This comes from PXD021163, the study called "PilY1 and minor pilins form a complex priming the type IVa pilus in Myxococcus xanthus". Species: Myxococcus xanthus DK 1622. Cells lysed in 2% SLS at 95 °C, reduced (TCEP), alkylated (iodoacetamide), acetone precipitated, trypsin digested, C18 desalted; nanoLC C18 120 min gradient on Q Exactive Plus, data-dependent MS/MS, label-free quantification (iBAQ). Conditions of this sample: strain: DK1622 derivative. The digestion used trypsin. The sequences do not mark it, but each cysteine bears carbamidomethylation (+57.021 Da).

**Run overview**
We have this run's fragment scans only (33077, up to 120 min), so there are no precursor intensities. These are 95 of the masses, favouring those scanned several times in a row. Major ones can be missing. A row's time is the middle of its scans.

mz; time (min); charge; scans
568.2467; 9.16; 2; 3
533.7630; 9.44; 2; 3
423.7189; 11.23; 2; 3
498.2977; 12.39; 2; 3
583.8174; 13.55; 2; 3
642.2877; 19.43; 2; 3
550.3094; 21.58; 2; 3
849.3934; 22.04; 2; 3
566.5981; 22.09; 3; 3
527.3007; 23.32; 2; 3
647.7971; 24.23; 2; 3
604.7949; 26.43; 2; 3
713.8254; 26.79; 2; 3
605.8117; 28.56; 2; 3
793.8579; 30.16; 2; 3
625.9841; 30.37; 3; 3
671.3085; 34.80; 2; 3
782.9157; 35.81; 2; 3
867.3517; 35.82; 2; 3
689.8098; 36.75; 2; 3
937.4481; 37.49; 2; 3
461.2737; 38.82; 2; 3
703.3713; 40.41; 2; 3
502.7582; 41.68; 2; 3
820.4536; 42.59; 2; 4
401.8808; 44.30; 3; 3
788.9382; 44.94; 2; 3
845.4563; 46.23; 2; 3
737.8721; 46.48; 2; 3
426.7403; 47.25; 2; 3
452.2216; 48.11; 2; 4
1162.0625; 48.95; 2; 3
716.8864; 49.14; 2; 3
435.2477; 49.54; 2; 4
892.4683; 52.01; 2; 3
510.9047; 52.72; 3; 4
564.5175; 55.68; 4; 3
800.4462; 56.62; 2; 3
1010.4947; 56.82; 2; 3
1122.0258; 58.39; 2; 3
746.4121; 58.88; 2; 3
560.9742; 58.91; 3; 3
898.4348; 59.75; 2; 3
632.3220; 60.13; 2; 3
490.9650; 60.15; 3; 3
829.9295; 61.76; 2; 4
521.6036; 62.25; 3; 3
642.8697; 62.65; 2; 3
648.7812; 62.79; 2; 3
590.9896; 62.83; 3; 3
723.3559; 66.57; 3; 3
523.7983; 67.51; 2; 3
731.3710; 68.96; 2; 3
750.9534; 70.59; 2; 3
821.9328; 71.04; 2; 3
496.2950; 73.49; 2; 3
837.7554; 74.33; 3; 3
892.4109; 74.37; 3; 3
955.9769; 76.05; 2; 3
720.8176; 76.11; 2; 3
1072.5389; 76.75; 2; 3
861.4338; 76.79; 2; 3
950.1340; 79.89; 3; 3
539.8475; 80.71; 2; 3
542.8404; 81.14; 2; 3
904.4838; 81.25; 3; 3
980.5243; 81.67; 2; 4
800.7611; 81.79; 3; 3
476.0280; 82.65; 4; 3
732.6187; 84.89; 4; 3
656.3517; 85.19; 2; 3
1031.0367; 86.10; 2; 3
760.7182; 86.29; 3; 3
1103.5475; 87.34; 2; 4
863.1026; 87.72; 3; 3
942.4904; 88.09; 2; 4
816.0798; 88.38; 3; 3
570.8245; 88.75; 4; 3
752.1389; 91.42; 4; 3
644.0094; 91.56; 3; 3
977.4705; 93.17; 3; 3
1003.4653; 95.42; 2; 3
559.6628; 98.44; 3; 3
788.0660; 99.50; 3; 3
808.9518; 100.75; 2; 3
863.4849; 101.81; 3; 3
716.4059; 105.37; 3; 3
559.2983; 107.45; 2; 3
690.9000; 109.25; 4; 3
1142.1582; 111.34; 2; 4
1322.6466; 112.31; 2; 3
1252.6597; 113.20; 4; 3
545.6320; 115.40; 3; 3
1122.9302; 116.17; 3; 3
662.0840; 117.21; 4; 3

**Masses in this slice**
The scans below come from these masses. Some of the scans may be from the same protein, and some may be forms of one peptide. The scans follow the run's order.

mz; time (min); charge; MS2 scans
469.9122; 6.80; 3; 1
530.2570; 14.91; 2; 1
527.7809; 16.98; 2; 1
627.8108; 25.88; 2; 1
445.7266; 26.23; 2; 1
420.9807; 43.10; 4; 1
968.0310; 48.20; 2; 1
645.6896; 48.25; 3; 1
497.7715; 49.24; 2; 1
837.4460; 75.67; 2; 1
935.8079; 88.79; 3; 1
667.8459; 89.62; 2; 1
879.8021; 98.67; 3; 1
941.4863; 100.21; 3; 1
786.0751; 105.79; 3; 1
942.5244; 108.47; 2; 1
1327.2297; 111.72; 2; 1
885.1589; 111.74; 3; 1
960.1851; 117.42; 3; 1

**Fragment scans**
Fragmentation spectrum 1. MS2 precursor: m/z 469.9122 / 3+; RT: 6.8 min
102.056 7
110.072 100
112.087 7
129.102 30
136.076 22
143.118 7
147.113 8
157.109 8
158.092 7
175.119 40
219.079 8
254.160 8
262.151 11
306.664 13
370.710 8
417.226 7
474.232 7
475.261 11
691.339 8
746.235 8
Peak annotations: y1 +R 175.119, y5 475.261, y6++ +H 306.664, b2 +RP 254.160, b3 +Y 417.226, y1-H2O 157.109, y1-NH3 158.092, imm. H 110.072, imm. R-NH3 112.087, imm. Y 136.076
Candidates, best first: {"RPYPPGQHGATAR": "very likely"}

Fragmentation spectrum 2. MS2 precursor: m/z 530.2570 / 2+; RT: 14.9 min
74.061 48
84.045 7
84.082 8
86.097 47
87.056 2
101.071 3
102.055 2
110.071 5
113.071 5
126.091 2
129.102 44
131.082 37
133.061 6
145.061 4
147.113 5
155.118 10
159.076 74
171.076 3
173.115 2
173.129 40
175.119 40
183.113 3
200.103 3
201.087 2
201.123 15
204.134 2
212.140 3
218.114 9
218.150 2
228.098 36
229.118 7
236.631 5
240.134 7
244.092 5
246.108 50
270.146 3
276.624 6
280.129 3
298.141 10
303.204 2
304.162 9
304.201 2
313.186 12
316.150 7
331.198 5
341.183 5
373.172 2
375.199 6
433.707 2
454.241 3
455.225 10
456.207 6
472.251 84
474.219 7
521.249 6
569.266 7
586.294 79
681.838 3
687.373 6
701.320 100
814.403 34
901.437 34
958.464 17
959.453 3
Peak annotations: y1 +R 175.119, y2 +E 304.162, y3 +A 375.199, y4 +P 472.251, y5 +N 586.294, y6 +D 701.320, y7 +L 814.403, y8 +S 901.437, y9 +G 958.464, b2 +TG 159.076, b3 +S 246.108, b5 +LD 474.219, y4-H2O 454.241, y4-NH3 455.225, y5-NH3 569.266, b3-H2O 228.098, b4-H2O 341.183, b5-H2O 456.207, a1 74.061, a2 131.082, a3 218.114, parent-H2O++ 521.249, internal GS 145.061, internal SL-CO 173.129, internal SL-H2O 183.113, internal AE 201.087, internal SL 201.123, internal LD 229.118, internal PAE-H2O 280.129, internal PAE 298.141, internal SLD 316.150, internal GSLD 373.172, imm. E-H2O 84.045, imm. L/I 86.097, imm. N 87.056, imm. E 102.055
Candidates, best first: {"TGSLDNPAER": "near certain"}

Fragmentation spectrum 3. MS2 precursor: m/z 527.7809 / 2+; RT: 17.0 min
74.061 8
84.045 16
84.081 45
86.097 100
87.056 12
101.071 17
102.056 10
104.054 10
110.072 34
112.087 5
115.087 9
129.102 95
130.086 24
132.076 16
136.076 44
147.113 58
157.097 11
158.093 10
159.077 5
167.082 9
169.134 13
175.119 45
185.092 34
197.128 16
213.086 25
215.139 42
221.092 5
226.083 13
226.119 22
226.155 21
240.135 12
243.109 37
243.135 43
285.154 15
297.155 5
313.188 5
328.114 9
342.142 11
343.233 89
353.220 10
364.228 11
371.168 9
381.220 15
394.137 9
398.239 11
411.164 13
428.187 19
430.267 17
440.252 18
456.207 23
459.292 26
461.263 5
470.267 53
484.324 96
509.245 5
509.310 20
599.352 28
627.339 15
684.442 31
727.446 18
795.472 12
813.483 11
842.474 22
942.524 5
Peak annotations: y1 +R 175.119, y4 +PVL 484.324, y5 +D 599.352, y6 +K 727.446, y6++ 364.228, y7 +D 842.474, y8++ +P 470.267, b2 +DP 213.086, b3 +D 328.114, b4 +K 456.207, y1-NH3 158.093, y8-H2O++ 461.263, a2 185.092, internal KDPV 440.252, imm. K-NH3 84.081, imm. L/I 86.097, imm. R-NH3 112.087
Candidates, best first: {"DPDKDPVLR": "near certain"}

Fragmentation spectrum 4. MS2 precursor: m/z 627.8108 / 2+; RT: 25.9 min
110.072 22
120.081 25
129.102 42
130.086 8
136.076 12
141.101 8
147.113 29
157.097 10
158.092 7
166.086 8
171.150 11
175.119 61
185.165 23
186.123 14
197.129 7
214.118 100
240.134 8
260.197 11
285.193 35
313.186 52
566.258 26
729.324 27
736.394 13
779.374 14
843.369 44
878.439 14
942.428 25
Peak annotations: y1 +K 147.113, y6 566.258, y7 +Y 729.324, y8 +N 843.369, y9 +V 942.428, b3 +GGV 214.118, b4 +V 313.186, y1-H2O 129.102, y1-NH3 130.086, y9-CH4SO 878.439, a3 186.123, a4 285.193, internal GV 157.097, imm. Y 136.076
Candidates, best first: {"GGVVVNYGAM[+15.9949]SGK": "near certain"}

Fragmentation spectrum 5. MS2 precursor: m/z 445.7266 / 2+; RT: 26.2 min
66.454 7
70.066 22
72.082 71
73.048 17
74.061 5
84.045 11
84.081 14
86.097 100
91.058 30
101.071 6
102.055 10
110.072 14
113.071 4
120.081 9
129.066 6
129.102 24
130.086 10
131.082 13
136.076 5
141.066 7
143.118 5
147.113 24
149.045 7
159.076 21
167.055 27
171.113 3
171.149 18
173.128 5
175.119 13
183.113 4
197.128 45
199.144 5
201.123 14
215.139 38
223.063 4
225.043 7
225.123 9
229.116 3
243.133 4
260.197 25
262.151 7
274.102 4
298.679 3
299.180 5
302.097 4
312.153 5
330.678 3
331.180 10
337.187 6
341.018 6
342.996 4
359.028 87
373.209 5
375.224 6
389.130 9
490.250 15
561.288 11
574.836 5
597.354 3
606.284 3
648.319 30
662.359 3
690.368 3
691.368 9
Peak annotations: y1 +K 147.113, y2 +L 260.197, y3 +D 375.224, y4 +D 490.250, y5 +A 561.288, y6 +S 648.319, b2 +EL 243.133, y1-H2O 129.102, y1-NH3 130.086, b2-H2O 225.123, b3-H2O 312.153, a1 102.055, a2 215.139, internal SAD 274.102, internal ADD 302.097, internal SADD 389.130, imm. E-H2O 84.045, imm. K-NH3 84.081, imm. L/I 86.097
Candidates, best first: {"ELSADDLK": "near certain"}

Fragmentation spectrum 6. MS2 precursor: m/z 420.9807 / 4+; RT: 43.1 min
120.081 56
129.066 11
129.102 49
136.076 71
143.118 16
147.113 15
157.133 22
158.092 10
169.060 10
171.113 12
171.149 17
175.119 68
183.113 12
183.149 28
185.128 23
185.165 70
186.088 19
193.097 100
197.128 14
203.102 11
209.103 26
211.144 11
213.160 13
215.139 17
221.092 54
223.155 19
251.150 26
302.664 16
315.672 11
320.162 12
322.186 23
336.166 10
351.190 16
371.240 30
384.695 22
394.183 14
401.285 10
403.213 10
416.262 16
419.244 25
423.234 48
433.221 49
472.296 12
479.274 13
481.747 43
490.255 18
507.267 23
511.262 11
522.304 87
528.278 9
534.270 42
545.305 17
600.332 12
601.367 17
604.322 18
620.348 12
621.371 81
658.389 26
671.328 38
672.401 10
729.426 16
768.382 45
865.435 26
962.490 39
Peak annotations: y1 +R 175.119, y3 +ML 419.244, y4 +D 534.270, y5 +H 671.328, y5++ 336.166, y6 +P 768.382, y6++ 384.695, y7 +P 865.435, y7++ 433.221, y8 +P 962.490, y8++ 481.747, y13+++ 490.255, b2 +VL 213.160, y1-NH3 158.092, a2 185.165, internal AHL 322.186, internal GQAH 394.183
Candidates, best first: {"VLGQAHLPPPHDMLR": "near certain"}

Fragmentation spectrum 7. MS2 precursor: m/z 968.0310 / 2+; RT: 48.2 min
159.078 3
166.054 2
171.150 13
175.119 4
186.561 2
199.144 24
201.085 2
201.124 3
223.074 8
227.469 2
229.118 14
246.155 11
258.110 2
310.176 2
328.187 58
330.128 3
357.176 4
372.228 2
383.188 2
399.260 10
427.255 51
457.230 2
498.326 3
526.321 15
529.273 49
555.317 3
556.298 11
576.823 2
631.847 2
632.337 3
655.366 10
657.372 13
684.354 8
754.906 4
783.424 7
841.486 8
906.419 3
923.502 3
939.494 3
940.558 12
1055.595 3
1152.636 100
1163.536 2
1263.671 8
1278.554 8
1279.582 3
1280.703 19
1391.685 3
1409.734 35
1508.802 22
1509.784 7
Peak annotations: y1 +R 175.119, y2 +A 246.155, y5 +PGE 529.273, y6 +K 657.372, y8 +AL 841.486, y9 +V 940.558, y10 +D 1055.595, y11 +P 1152.636, y11++ 576.823, y12 +Q 1280.703, y13 +E 1409.734, y14 +V 1508.802, y14++ 754.906, b2 +VV 199.144, b3 +E 328.187, b4 +V 427.255, b5 +V 526.321, b6 +E 655.366, b7 +Q 783.424, y12-NH3 1263.671, y12-H2O++ 631.847, y12-NH3++ 632.337, b3-H2O 310.176, a2 171.150, a4 399.260, a5 498.326, internal EA 201.085, internal VE-CO 201.124, internal VE 229.118, internal EQ 258.110, internal VEQ 357.176, internal EVVE 457.230
Candidates, best first: {"VVEVVEQPDVALKPGEAR": "near certain"}

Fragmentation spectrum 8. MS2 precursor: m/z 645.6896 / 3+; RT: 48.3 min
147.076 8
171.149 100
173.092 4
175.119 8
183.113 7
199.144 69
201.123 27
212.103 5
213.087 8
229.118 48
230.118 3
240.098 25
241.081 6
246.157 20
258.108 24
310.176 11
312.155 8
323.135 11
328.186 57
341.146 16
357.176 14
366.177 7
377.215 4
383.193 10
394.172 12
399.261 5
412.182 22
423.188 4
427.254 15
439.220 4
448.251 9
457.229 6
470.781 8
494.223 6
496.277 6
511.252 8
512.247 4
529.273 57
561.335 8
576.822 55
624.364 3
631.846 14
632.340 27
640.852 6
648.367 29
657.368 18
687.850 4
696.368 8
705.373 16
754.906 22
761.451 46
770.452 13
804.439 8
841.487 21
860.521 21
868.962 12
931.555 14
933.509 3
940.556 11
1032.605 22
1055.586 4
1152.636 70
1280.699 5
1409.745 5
Same neutral mass as scan 7, in a different charge state and at about the same time. The peaks in common include that scan's y8, y9, y10, y11, y11++, y12, y13 and y14++.
Peak annotations: y1 +R 175.119, y2 +A 246.157, y5 +PGE 529.273, y6 +K 657.368, y7 +L 770.452, y8 +A 841.487, y9 +V 940.556, y9++ 470.781, y10 +D 1055.586, y11 +P 1152.636, y11++ 576.822, y12 +Q 1280.699, y12++ 640.852, y13 +E 1409.745, y13++ 705.373, y14++ +V 754.906, y15++ +V 804.439, y16++ +E 868.962, b2 +VV 199.144, b3 +E 328.186, b4 +V 427.254, y5-NH3 512.247, y7-NH3++ 377.215, y12-H2O++ 631.846, y12-NH3++ 632.340, y13-H2O++ 696.368, b3-H2O 310.176, a2 171.149, a4 399.261, internal VE-CO 201.123, internal PD 213.087, internal VE 229.118, internal PDV 312.155, internal QPD 341.146, internal VEQ 357.176, internal PDVA 383.193, internal EVVE 457.229, internal PDVAL 496.277
Candidates, best first: {"VVEVVEQPDVALKPGEAR": "near certain"}
Likely interfering peptide: EQTAVLSIATTR [z=2] - b2 258.108, y4 448.251, y5 561.335, y6 648.367, y7 761.451, y8 860.521, y9 931.555, y10 1032.605

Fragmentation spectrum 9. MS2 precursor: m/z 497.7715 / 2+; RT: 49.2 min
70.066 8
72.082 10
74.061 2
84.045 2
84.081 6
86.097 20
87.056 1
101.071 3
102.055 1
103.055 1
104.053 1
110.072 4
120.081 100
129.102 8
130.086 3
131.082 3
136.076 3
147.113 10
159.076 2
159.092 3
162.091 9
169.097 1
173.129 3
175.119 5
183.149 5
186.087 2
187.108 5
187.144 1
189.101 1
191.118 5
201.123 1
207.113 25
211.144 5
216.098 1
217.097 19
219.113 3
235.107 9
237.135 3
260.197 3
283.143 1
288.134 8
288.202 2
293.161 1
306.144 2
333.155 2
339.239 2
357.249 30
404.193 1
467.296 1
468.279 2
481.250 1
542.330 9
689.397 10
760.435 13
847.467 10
Peak annotations: y1 +K 147.113, y2 +L 260.197, y3 +P 357.249, y5 +GQ 542.330, y6 +F 689.397, y7 +A 760.435, y8 +S 847.467, b2 +FS 235.107, b3 +A 306.144, y1-H2O 129.102, y1-NH3 130.086, y3-H2O 339.239, y4-H2O 467.296, y4-NH3 468.279, b2-H2O 217.097, b3-H2O 288.134, a2 207.113, internal SA-CO 131.082, internal SA 159.076, internal PL-CO 183.149, internal GQ 186.087, internal AF-CO 191.118, internal PL 211.144, internal AF 219.113, internal FGQ 333.155, internal AFGQ 404.193, imm. P 70.066, imm. Q-NH3 84.045, imm. K-NH3 84.081, imm. L/I 86.097, imm. Q 101.071, imm. F 120.081
Candidates, best first: {"FSAFGQPLK": "near certain"}

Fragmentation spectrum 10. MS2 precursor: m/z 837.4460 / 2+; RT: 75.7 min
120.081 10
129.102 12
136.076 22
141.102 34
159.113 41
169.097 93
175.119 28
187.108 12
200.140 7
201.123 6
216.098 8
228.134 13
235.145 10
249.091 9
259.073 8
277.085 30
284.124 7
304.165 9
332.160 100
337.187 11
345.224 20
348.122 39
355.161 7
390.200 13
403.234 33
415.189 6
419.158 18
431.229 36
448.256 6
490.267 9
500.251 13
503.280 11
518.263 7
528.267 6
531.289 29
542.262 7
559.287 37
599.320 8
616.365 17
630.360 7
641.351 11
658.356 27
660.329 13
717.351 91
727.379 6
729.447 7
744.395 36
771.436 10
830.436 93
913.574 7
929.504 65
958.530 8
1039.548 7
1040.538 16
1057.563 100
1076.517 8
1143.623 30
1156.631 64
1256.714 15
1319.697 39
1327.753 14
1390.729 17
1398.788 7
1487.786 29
Peak annotations: y1 +R 175.119, y3 +GL 345.224, y5 +GE 531.289, y6 +E 660.329, y7 +G 717.351, y8 +L 830.436, y9 +V 929.504, y10 +Q 1057.563, y11 +V 1156.631, y12 +Y 1319.697, y13 +A 1390.729, y14 +P 1487.786, y14++ 744.395, b2 +SV 187.108, b5 +PAY 518.263, y10-H2O 1039.548, y10-NH3 1040.538, b2-H2O 169.097, b4-H2O 337.187, b5-H2O 500.251, b6-H2O 599.320, b7-H2O 727.379, a2 159.113, a5 490.267, internal VQ-CO 200.140, internal VQ 228.134, internal PAY 332.160, internal VPAY 431.229, internal PAYVQ 559.287, internal PAYVQV 658.356, imm. Y 136.076
Candidates, best first: {"SVPAYVQVLGEGEGLR": "near certain"}

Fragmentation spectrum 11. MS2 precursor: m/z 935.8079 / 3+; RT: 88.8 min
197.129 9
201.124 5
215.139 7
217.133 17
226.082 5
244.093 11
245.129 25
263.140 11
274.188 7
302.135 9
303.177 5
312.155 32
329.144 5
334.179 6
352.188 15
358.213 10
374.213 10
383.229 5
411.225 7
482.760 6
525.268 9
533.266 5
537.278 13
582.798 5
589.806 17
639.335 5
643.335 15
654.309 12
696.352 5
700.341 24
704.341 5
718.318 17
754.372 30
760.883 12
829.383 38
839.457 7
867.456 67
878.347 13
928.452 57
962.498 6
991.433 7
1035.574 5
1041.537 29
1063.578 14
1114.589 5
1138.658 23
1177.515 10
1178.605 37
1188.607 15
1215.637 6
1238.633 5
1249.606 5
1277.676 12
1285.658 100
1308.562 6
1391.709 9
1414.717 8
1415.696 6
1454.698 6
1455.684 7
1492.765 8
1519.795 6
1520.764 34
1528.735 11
Peak annotations: y2 +QR 303.177, y3 +A 374.213, y4 +Y 537.278, y5 +Y 700.341, y6 +E 829.383, y7 +V 928.452, y8 +I 1041.537, y9 +F 1188.607, y10 +P 1285.658, y10++ 643.335, y11 +E 1414.717, y12 +N 1528.735, b6 754.372, b7 +I 867.456, b8++ +P 482.760, b9 +V 1063.578, b10 +D 1178.605, b10++ 589.806, b11 +V 1277.676, b11++ 639.335, b12 +N 1391.709, b12++ 696.352, b13 +E 1520.764, b13++ 760.883, a7 839.457, a13 1492.765, internal PV 197.129, internal PF-CO 217.133, internal NE-H2O 226.082, internal NE 244.093, internal PF 245.129, internal PVD 312.155, internal DVN 329.144, internal PFI 358.213, internal PVDV 411.225, internal PVDVN 525.268, internal PVDVNE 654.309
Candidates, best first: {"LPEREEIPVDVNEPFIVEYYAQR": "near certain"}

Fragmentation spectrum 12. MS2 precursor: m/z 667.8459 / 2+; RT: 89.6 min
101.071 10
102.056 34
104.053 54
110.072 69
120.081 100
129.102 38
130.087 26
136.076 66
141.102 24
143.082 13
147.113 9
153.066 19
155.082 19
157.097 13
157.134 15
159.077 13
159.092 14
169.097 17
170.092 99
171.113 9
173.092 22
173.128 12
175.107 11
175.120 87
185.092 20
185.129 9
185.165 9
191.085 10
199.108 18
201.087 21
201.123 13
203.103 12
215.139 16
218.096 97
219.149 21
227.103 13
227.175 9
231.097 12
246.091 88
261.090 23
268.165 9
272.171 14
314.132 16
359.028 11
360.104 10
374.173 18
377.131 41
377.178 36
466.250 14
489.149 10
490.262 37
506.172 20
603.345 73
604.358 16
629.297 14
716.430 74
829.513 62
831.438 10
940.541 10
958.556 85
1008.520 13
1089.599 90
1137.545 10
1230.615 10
Peak annotations: y1 +R 175.120, y3 +SD 377.178, y4 +I 490.262, y5 +L 603.345, y6 +I 716.430, y7 +L 829.513, y8 +E 958.556, y9 +M 1089.599, b2 +NM 246.091, b3 +M 377.131, b4 +E 506.172, y8-H2O 940.541, b3-NH3 360.104, b4-NH3 489.149, a2 218.096, internal IS-CO 173.128, internal IS 201.123, internal LI 227.175, internal ME 261.090, internal MEL 374.173, imm. E 102.056, imm. M 104.053
Candidates, best first: {"NMMELILISDR": "near certain"}

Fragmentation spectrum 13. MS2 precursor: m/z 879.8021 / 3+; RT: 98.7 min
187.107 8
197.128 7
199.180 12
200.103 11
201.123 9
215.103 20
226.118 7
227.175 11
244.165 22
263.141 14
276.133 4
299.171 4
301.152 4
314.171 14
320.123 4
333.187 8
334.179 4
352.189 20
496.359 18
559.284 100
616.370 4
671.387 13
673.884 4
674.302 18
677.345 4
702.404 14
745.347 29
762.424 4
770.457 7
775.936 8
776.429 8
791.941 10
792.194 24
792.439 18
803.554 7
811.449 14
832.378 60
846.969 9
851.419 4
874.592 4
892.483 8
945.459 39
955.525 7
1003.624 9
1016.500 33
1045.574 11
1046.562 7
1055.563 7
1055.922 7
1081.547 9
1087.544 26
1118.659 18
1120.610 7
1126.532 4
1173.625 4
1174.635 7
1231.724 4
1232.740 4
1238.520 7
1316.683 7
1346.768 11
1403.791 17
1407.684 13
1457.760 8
Peak annotations: y3 +SAR 333.187, y5 +PE 559.284, y6 +D 674.302, y7 +A 745.347, y8 +S 832.378, y9 +L 945.459, y10 +A 1016.500, y11 +A 1087.544, b2 +LI 227.175, b4 +LR 496.359, b7 +PPL 803.554, b8 +A 874.592, b9 +E 1003.624, b10 +D 1118.659, b11 +L 1231.724, b11++ 616.370, b12 +D 1346.768, b12++ 673.884, b13 +G 1403.791, b13++ 702.404, b14++ +F 775.936, b15++ +A 811.449, b16++ +A 846.969, a2 199.180, internal LS 201.123, internal GFA 276.133, internal LAE 314.171, internal DGF 320.123
Candidates, best first: {"LILRPPLAEDLDGFAALSADPESAR": "near certain"}

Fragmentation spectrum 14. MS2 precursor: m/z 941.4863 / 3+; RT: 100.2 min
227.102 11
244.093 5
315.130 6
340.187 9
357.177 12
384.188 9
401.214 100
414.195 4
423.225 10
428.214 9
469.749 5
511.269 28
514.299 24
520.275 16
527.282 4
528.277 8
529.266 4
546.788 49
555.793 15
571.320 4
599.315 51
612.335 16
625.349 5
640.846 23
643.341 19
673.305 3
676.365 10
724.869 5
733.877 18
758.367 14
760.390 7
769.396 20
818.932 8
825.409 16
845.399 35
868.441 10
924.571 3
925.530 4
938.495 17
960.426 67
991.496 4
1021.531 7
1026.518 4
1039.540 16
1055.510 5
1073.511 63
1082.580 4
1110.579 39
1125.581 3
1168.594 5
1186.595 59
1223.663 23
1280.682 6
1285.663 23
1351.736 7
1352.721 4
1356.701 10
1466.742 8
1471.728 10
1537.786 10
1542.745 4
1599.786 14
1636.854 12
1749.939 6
Peak annotations: y3 +PER 401.214, y4 +L 514.299, y5 +E 643.341, y6 +D 758.367, y7 +S 845.399, y8 +D 960.426, y9 +L 1073.511, y10 +L 1186.595, y11 +V 1285.663, y12 +A 1356.701, y13 +D 1471.728, y15 +GA 1599.786, b4 528.277, b5 +A 599.315, b7 +PE 825.409, b8 +L 938.495, b8++ 469.749, b9 +T 1039.540, b9++ 520.275, b10 +A 1110.579, b10++ 555.793, b11 +L 1223.663, b11++ 612.335, b12 +G 1280.682, b12++ 640.846, b13++ +A 676.365, b14 +D 1466.742, b14++ 733.877, b15 +A 1537.786, b15++ 769.396, b16 +V 1636.854, b16++ 818.932, b17 +L 1749.939, y3-NH3 384.188, y7-H2O++ 414.195, y9-H2O 1055.510, y10-H2O 1168.594, b9-H2O 1021.531, b9-H2O++ 511.269, b10-H2O++ 546.788, b14-H2O++ 724.869, b15-H2O++ 760.390, a5 571.320, a10 1082.580, internal PE 227.102, internal GAD 244.093, internal GADA 315.130, internal PEL 340.187, internal LGAD 357.177
Candidates, best first: {"REELAPELTALGADAVLLDSDELPER": "near certain"}

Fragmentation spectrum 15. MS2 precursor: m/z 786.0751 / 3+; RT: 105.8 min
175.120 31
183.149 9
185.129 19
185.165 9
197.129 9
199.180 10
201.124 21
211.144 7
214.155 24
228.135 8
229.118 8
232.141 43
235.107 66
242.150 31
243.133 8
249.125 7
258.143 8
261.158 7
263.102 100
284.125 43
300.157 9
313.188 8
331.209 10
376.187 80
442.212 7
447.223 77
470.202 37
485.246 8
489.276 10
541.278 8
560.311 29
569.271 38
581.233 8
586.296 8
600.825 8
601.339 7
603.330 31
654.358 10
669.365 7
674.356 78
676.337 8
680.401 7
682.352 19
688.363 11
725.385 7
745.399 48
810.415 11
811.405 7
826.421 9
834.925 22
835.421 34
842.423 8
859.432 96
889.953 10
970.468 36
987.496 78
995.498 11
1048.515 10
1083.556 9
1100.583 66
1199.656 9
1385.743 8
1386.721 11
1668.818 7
Peak annotations: y1 +R 175.120, y2 +G 232.141, y3 +V 331.209, y5 +SA 489.276, y6 +N 603.330, y7 +A 674.356, y8 +A 745.399, y9 +N 859.432, y10 +Q 987.496, y11 +I 1100.583, y12 +V 1199.656, y13 +W 1385.743, y16 +PGE 1668.818, y16++ 834.925, b2 +DF 263.102, b3 +I 376.187, b4 +A 447.223, b5 +L 560.311, b6 +Q 688.363, y6-NH3 586.296, y9-NH3 842.423, y10-NH3 970.468, y10-H2O++ 485.246, y11-NH3 1083.556, y16-NH3++ 826.421, y17-H2O++ 889.953, a2 235.107, internal IA 185.129, internal LQ-CO 214.155, internal AVG 228.135, internal LQ 242.150, internal SAV 258.143, internal FI 261.158, internal PGE 284.125, internal ALQ 313.188, internal PGEW 470.202, internal PGEWV 569.271, internal PGEWVI 682.352, y16++ isotope 835.421
Candidates, best first: {"DFIALQPGEWVIQNAANSAVGR": "near certain"}

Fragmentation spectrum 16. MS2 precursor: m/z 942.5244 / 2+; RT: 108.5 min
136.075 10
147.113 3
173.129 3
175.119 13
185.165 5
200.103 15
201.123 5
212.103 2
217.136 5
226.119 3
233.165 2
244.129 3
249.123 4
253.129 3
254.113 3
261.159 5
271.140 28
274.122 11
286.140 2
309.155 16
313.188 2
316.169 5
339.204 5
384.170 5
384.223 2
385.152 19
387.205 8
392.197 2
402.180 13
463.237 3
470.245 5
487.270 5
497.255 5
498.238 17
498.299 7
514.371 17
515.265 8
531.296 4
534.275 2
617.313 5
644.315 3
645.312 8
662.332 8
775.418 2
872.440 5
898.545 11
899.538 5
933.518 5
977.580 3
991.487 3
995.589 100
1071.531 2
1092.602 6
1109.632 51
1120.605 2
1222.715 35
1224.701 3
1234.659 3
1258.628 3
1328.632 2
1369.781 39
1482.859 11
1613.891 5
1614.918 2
Peak annotations: y1 +R 175.119, y4 +LLL 514.371, y9 995.589, y9++ 498.299, y10 +N 1109.632, y11 +I 1222.715, y12 +F 1369.781, y13 +L 1482.859, b2 +QA 200.103, b3 +A 271.140, b4 +M 402.180, b5 +L 515.265, b6 +F 662.332, b7 +I 775.418, y9-H2O 977.580, y10-NH3 1092.602, b3-H2O 253.129, b3-NH3 254.113, b4-H2O 384.170, b4-NH3 385.152, b5-H2O 497.255, b5-NH3 498.238, b6-NH3 645.312, b8-NH3 872.440, a5 487.270, parent-H2O++ 933.518, internal NP 212.103, internal LF-CO 233.165, internal LF 261.159, internal AAM 274.122, internal NPP 309.155, internal AML 316.169, internal AAML 387.205, internal MLF 392.197, internal AMLF 463.237
Candidates, best first: {"QAAMLFINPPTADLLLR": "near certain"}

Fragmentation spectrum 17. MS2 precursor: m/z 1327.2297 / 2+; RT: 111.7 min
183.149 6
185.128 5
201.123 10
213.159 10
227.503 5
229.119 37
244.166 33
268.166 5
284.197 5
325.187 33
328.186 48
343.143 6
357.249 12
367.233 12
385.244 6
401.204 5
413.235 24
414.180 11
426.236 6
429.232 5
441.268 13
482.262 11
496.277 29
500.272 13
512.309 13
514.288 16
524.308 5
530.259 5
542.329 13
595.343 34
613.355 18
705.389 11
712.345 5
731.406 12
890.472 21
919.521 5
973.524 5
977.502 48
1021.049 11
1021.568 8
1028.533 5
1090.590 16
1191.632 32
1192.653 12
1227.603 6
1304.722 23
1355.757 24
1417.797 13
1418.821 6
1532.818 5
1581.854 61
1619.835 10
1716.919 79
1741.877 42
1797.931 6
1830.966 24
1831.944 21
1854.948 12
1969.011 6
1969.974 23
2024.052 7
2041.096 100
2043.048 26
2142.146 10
Peak annotations: y2 +PK 244.166, y3 +L 357.249, y5 +GQ 542.329, y6 +Y 705.389, y8 +GQ 890.472, y9 +S 977.502, y10 +L 1090.590, y11 +T 1191.632, y12 +L 1304.722, y13 +I 1417.797, y14 +D 1532.818, y16 +PS 1716.919, y17 +N 1830.966, y19 +PI 2041.096, y19++ 1021.049, y20 +T 2142.146, b2 +VE 229.119, b3 +V 328.186, b4 +L 441.268, b5 +A 512.309, b6 +T 613.355, y19-NH3 2024.052, b6-H2O 595.343, b9-H2O 919.521, a2 201.123, internal LA 185.128, internal VL 213.159, internal VLA 284.197, internal PIN 325.187, internal VLAT 385.244, internal TPIN 426.236, internal SDIL 429.232
Candidates, best first: {"VEVLATPINPSDILTLSGQYGQLPK": "near certain"}
Likely interfering peptide: VTPMNAANLCPEPTALIESLNELR [z=2] - y6 731.406, y8 973.524, y12 1355.757, y14 1581.854, y15 1741.877, y17 1969.011

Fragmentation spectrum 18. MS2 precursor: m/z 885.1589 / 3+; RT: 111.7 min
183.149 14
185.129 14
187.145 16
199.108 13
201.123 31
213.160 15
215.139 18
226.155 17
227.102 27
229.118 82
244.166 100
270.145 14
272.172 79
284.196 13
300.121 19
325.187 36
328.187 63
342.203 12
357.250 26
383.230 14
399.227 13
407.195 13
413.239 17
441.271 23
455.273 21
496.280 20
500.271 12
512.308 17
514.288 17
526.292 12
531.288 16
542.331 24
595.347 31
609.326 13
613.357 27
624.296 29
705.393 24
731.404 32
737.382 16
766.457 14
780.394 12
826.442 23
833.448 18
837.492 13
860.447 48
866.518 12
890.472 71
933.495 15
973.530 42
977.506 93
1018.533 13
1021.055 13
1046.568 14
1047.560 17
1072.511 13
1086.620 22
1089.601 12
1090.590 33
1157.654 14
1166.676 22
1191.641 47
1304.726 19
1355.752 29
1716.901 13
The same neutral mass as scan 17, at another charge and at about the same time. Shared peaks include scan 17's y5, y6, y8, y9, y10, y11, y12 and y19++.
Peak annotations: y2 +PK 244.166, y3 +L 357.250, y5 +GQ 542.331, y6 +Y 705.393, y7 +Q 833.448, y8 +G 890.472, y9 +S 977.506, y10 +L 1090.590, y11 +T 1191.641, y12 +L 1304.726, y19++ 1021.055, b2 +VE 229.118, b3 +V 328.187, b4 +L 441.271, b5 +A 512.308, b6 +T 613.357, y2-H2O 226.155, b6-H2O 595.347, a2 201.123, internal LA 185.129, internal LT-CO 187.145, internal TP 199.108, internal VL 213.160, internal LT 215.139, internal ATP 270.145, internal VLA 284.196, internal PSD 300.121, internal PIN 325.187, internal EVL 342.203, internal LATP 383.230, internal EVLA 413.239, internal PINPSD 624.296
Candidates, best first: {"VEVLATPINPSDILTLSGQYGQLPK": "very likely"}
Likely interfering peptide: VTPMNAANLCPEPTALIESLNELR [z=3] - y4 531.288, y6 731.404, y7 860.447, y8 973.530, y9 1086.620, y10 1157.654, y12 1355.752

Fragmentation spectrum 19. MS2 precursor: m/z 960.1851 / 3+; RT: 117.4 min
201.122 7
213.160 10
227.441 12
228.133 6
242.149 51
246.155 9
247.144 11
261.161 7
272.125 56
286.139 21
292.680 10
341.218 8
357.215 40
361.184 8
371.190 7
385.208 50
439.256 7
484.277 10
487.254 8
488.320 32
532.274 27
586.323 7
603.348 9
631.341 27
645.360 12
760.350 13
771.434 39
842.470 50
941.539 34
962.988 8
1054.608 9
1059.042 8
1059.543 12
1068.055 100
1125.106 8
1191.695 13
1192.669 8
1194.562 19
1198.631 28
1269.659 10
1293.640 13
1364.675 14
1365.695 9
Peak annotations: y4 488.320, y5 +D 603.348, y7 +PA 771.434, y8 +A 842.470, y9 +V 941.539, y11 +HL 1191.695, y18++ 962.988, y20++ +PL 1068.055, b3 +VGD 272.125, b4 +I 385.208, b5 +V 484.277, b6 +F 631.341, y5-NH3 586.323, y20-H2O++ 1059.042, y20-NH3++ 1059.543, a4 357.215, internal SL 201.122, internal IV 213.160, internal LGA 242.149, internal VF 247.144, internal FL 261.161, internal GDI 286.139
Candidates, best first: {"VGDIVFLPLGAGTWCTHLVAPADSLLR": "near certain"}

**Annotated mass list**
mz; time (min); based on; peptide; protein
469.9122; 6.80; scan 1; RPYPPGQHGATAR; rpsD2
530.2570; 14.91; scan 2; TGSLDNPAER; rpmC
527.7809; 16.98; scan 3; DPDKDPVLR; rpsD2
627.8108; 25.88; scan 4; GGVVVNYGAM[+15.9949]SGK; enoyl-[acyl-carrier-protein] reductase (Q1DE16)
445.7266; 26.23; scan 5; ELSADDLK; rpmC
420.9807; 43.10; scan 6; VLGQAHLPPPHDMLR; Acetyltransferase, GNAT family (Q1D6T7)
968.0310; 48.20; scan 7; VVEVVEQPDVALKPGEAR; enoyl-[acyl-carrier-protein] reductase (Q1DE16)
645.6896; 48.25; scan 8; VVEVVEQPDVALKPGEAR; enoyl-[acyl-carrier-protein] reductase (Q1DE16)
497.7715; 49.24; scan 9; FSAFGQPLK; enoyl-[acyl-carrier-protein] reductase (Q1DE16)
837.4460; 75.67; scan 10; SVPAYVQVLGEGEGLR; rpsD2
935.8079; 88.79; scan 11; LPEREEIPVDVNEPFIVEYYAQR; rpsD2
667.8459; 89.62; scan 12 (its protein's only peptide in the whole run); NMMELILISDR; Immunity MXAN-0049 protein domain-containing protein (Q1DCQ8) (rests on one peptide)
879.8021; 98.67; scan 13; LILRPPLAEDLDGFAALSADPESAR; Acetyltransferase, GNAT family (Q1D6T7)
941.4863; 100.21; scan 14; REELAPELTALGADAVLLDSDELPER; enoyl-[acyl-carrier-protein] reductase (Q1DE16)
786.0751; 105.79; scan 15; DFIALQPGEWVIQNAANSAVGR; enoyl-[acyl-carrier-protein] reductase (Q1DE16)
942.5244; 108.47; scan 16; QAAMLFINPPTADLLLR; enoyl-[acyl-carrier-protein] reductase (Q1DE16)
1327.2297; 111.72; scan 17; VEVLATPINPSDILTLSGQYGQLPK; enoyl-[acyl-carrier-protein] reductase (Q1DE16)
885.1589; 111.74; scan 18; VEVLATPINPSDILTLSGQYGQLPK; enoyl-[acyl-carrier-protein] reductase (Q1DE16)
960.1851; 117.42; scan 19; VGDIVFLPLGAGTWCTHLVAPADSLLR; enoyl-[acyl-carrier-protein] reductase (Q1DE16)

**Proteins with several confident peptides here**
- Scans 1, 3, 10 and 11: 4 peptides of Small ribosomal subunit protein uS4B (rpsD2, Q1CXF1). These scans cover residues 26-47, 168-183 and 187-209 of its 210 residues.
- Scans 2 and 5: 2 peptides of Large ribosomal subunit protein uL29 (rpmC, Q1D767). These scans cover residues 13-20 and 39-48 of its 68 residues.
- Scans 4, 7, 8, 9, 14, 15, 16, 17, 18 and 19: 8 peptides of enoyl-[acyl-carrier-protein] reductase (MXAN_0845, Q1DE16). These scans cover residues 6-57, 81-107, 116-154, 173-198 and 230-242 of its 328 residues.
- Scans 6 and 13: 2 peptides of Acetyltransferase, GNAT family (MXAN_3439, Q1D6T7). These scans cover residues 24-48 and 161-175 of its 191 residues.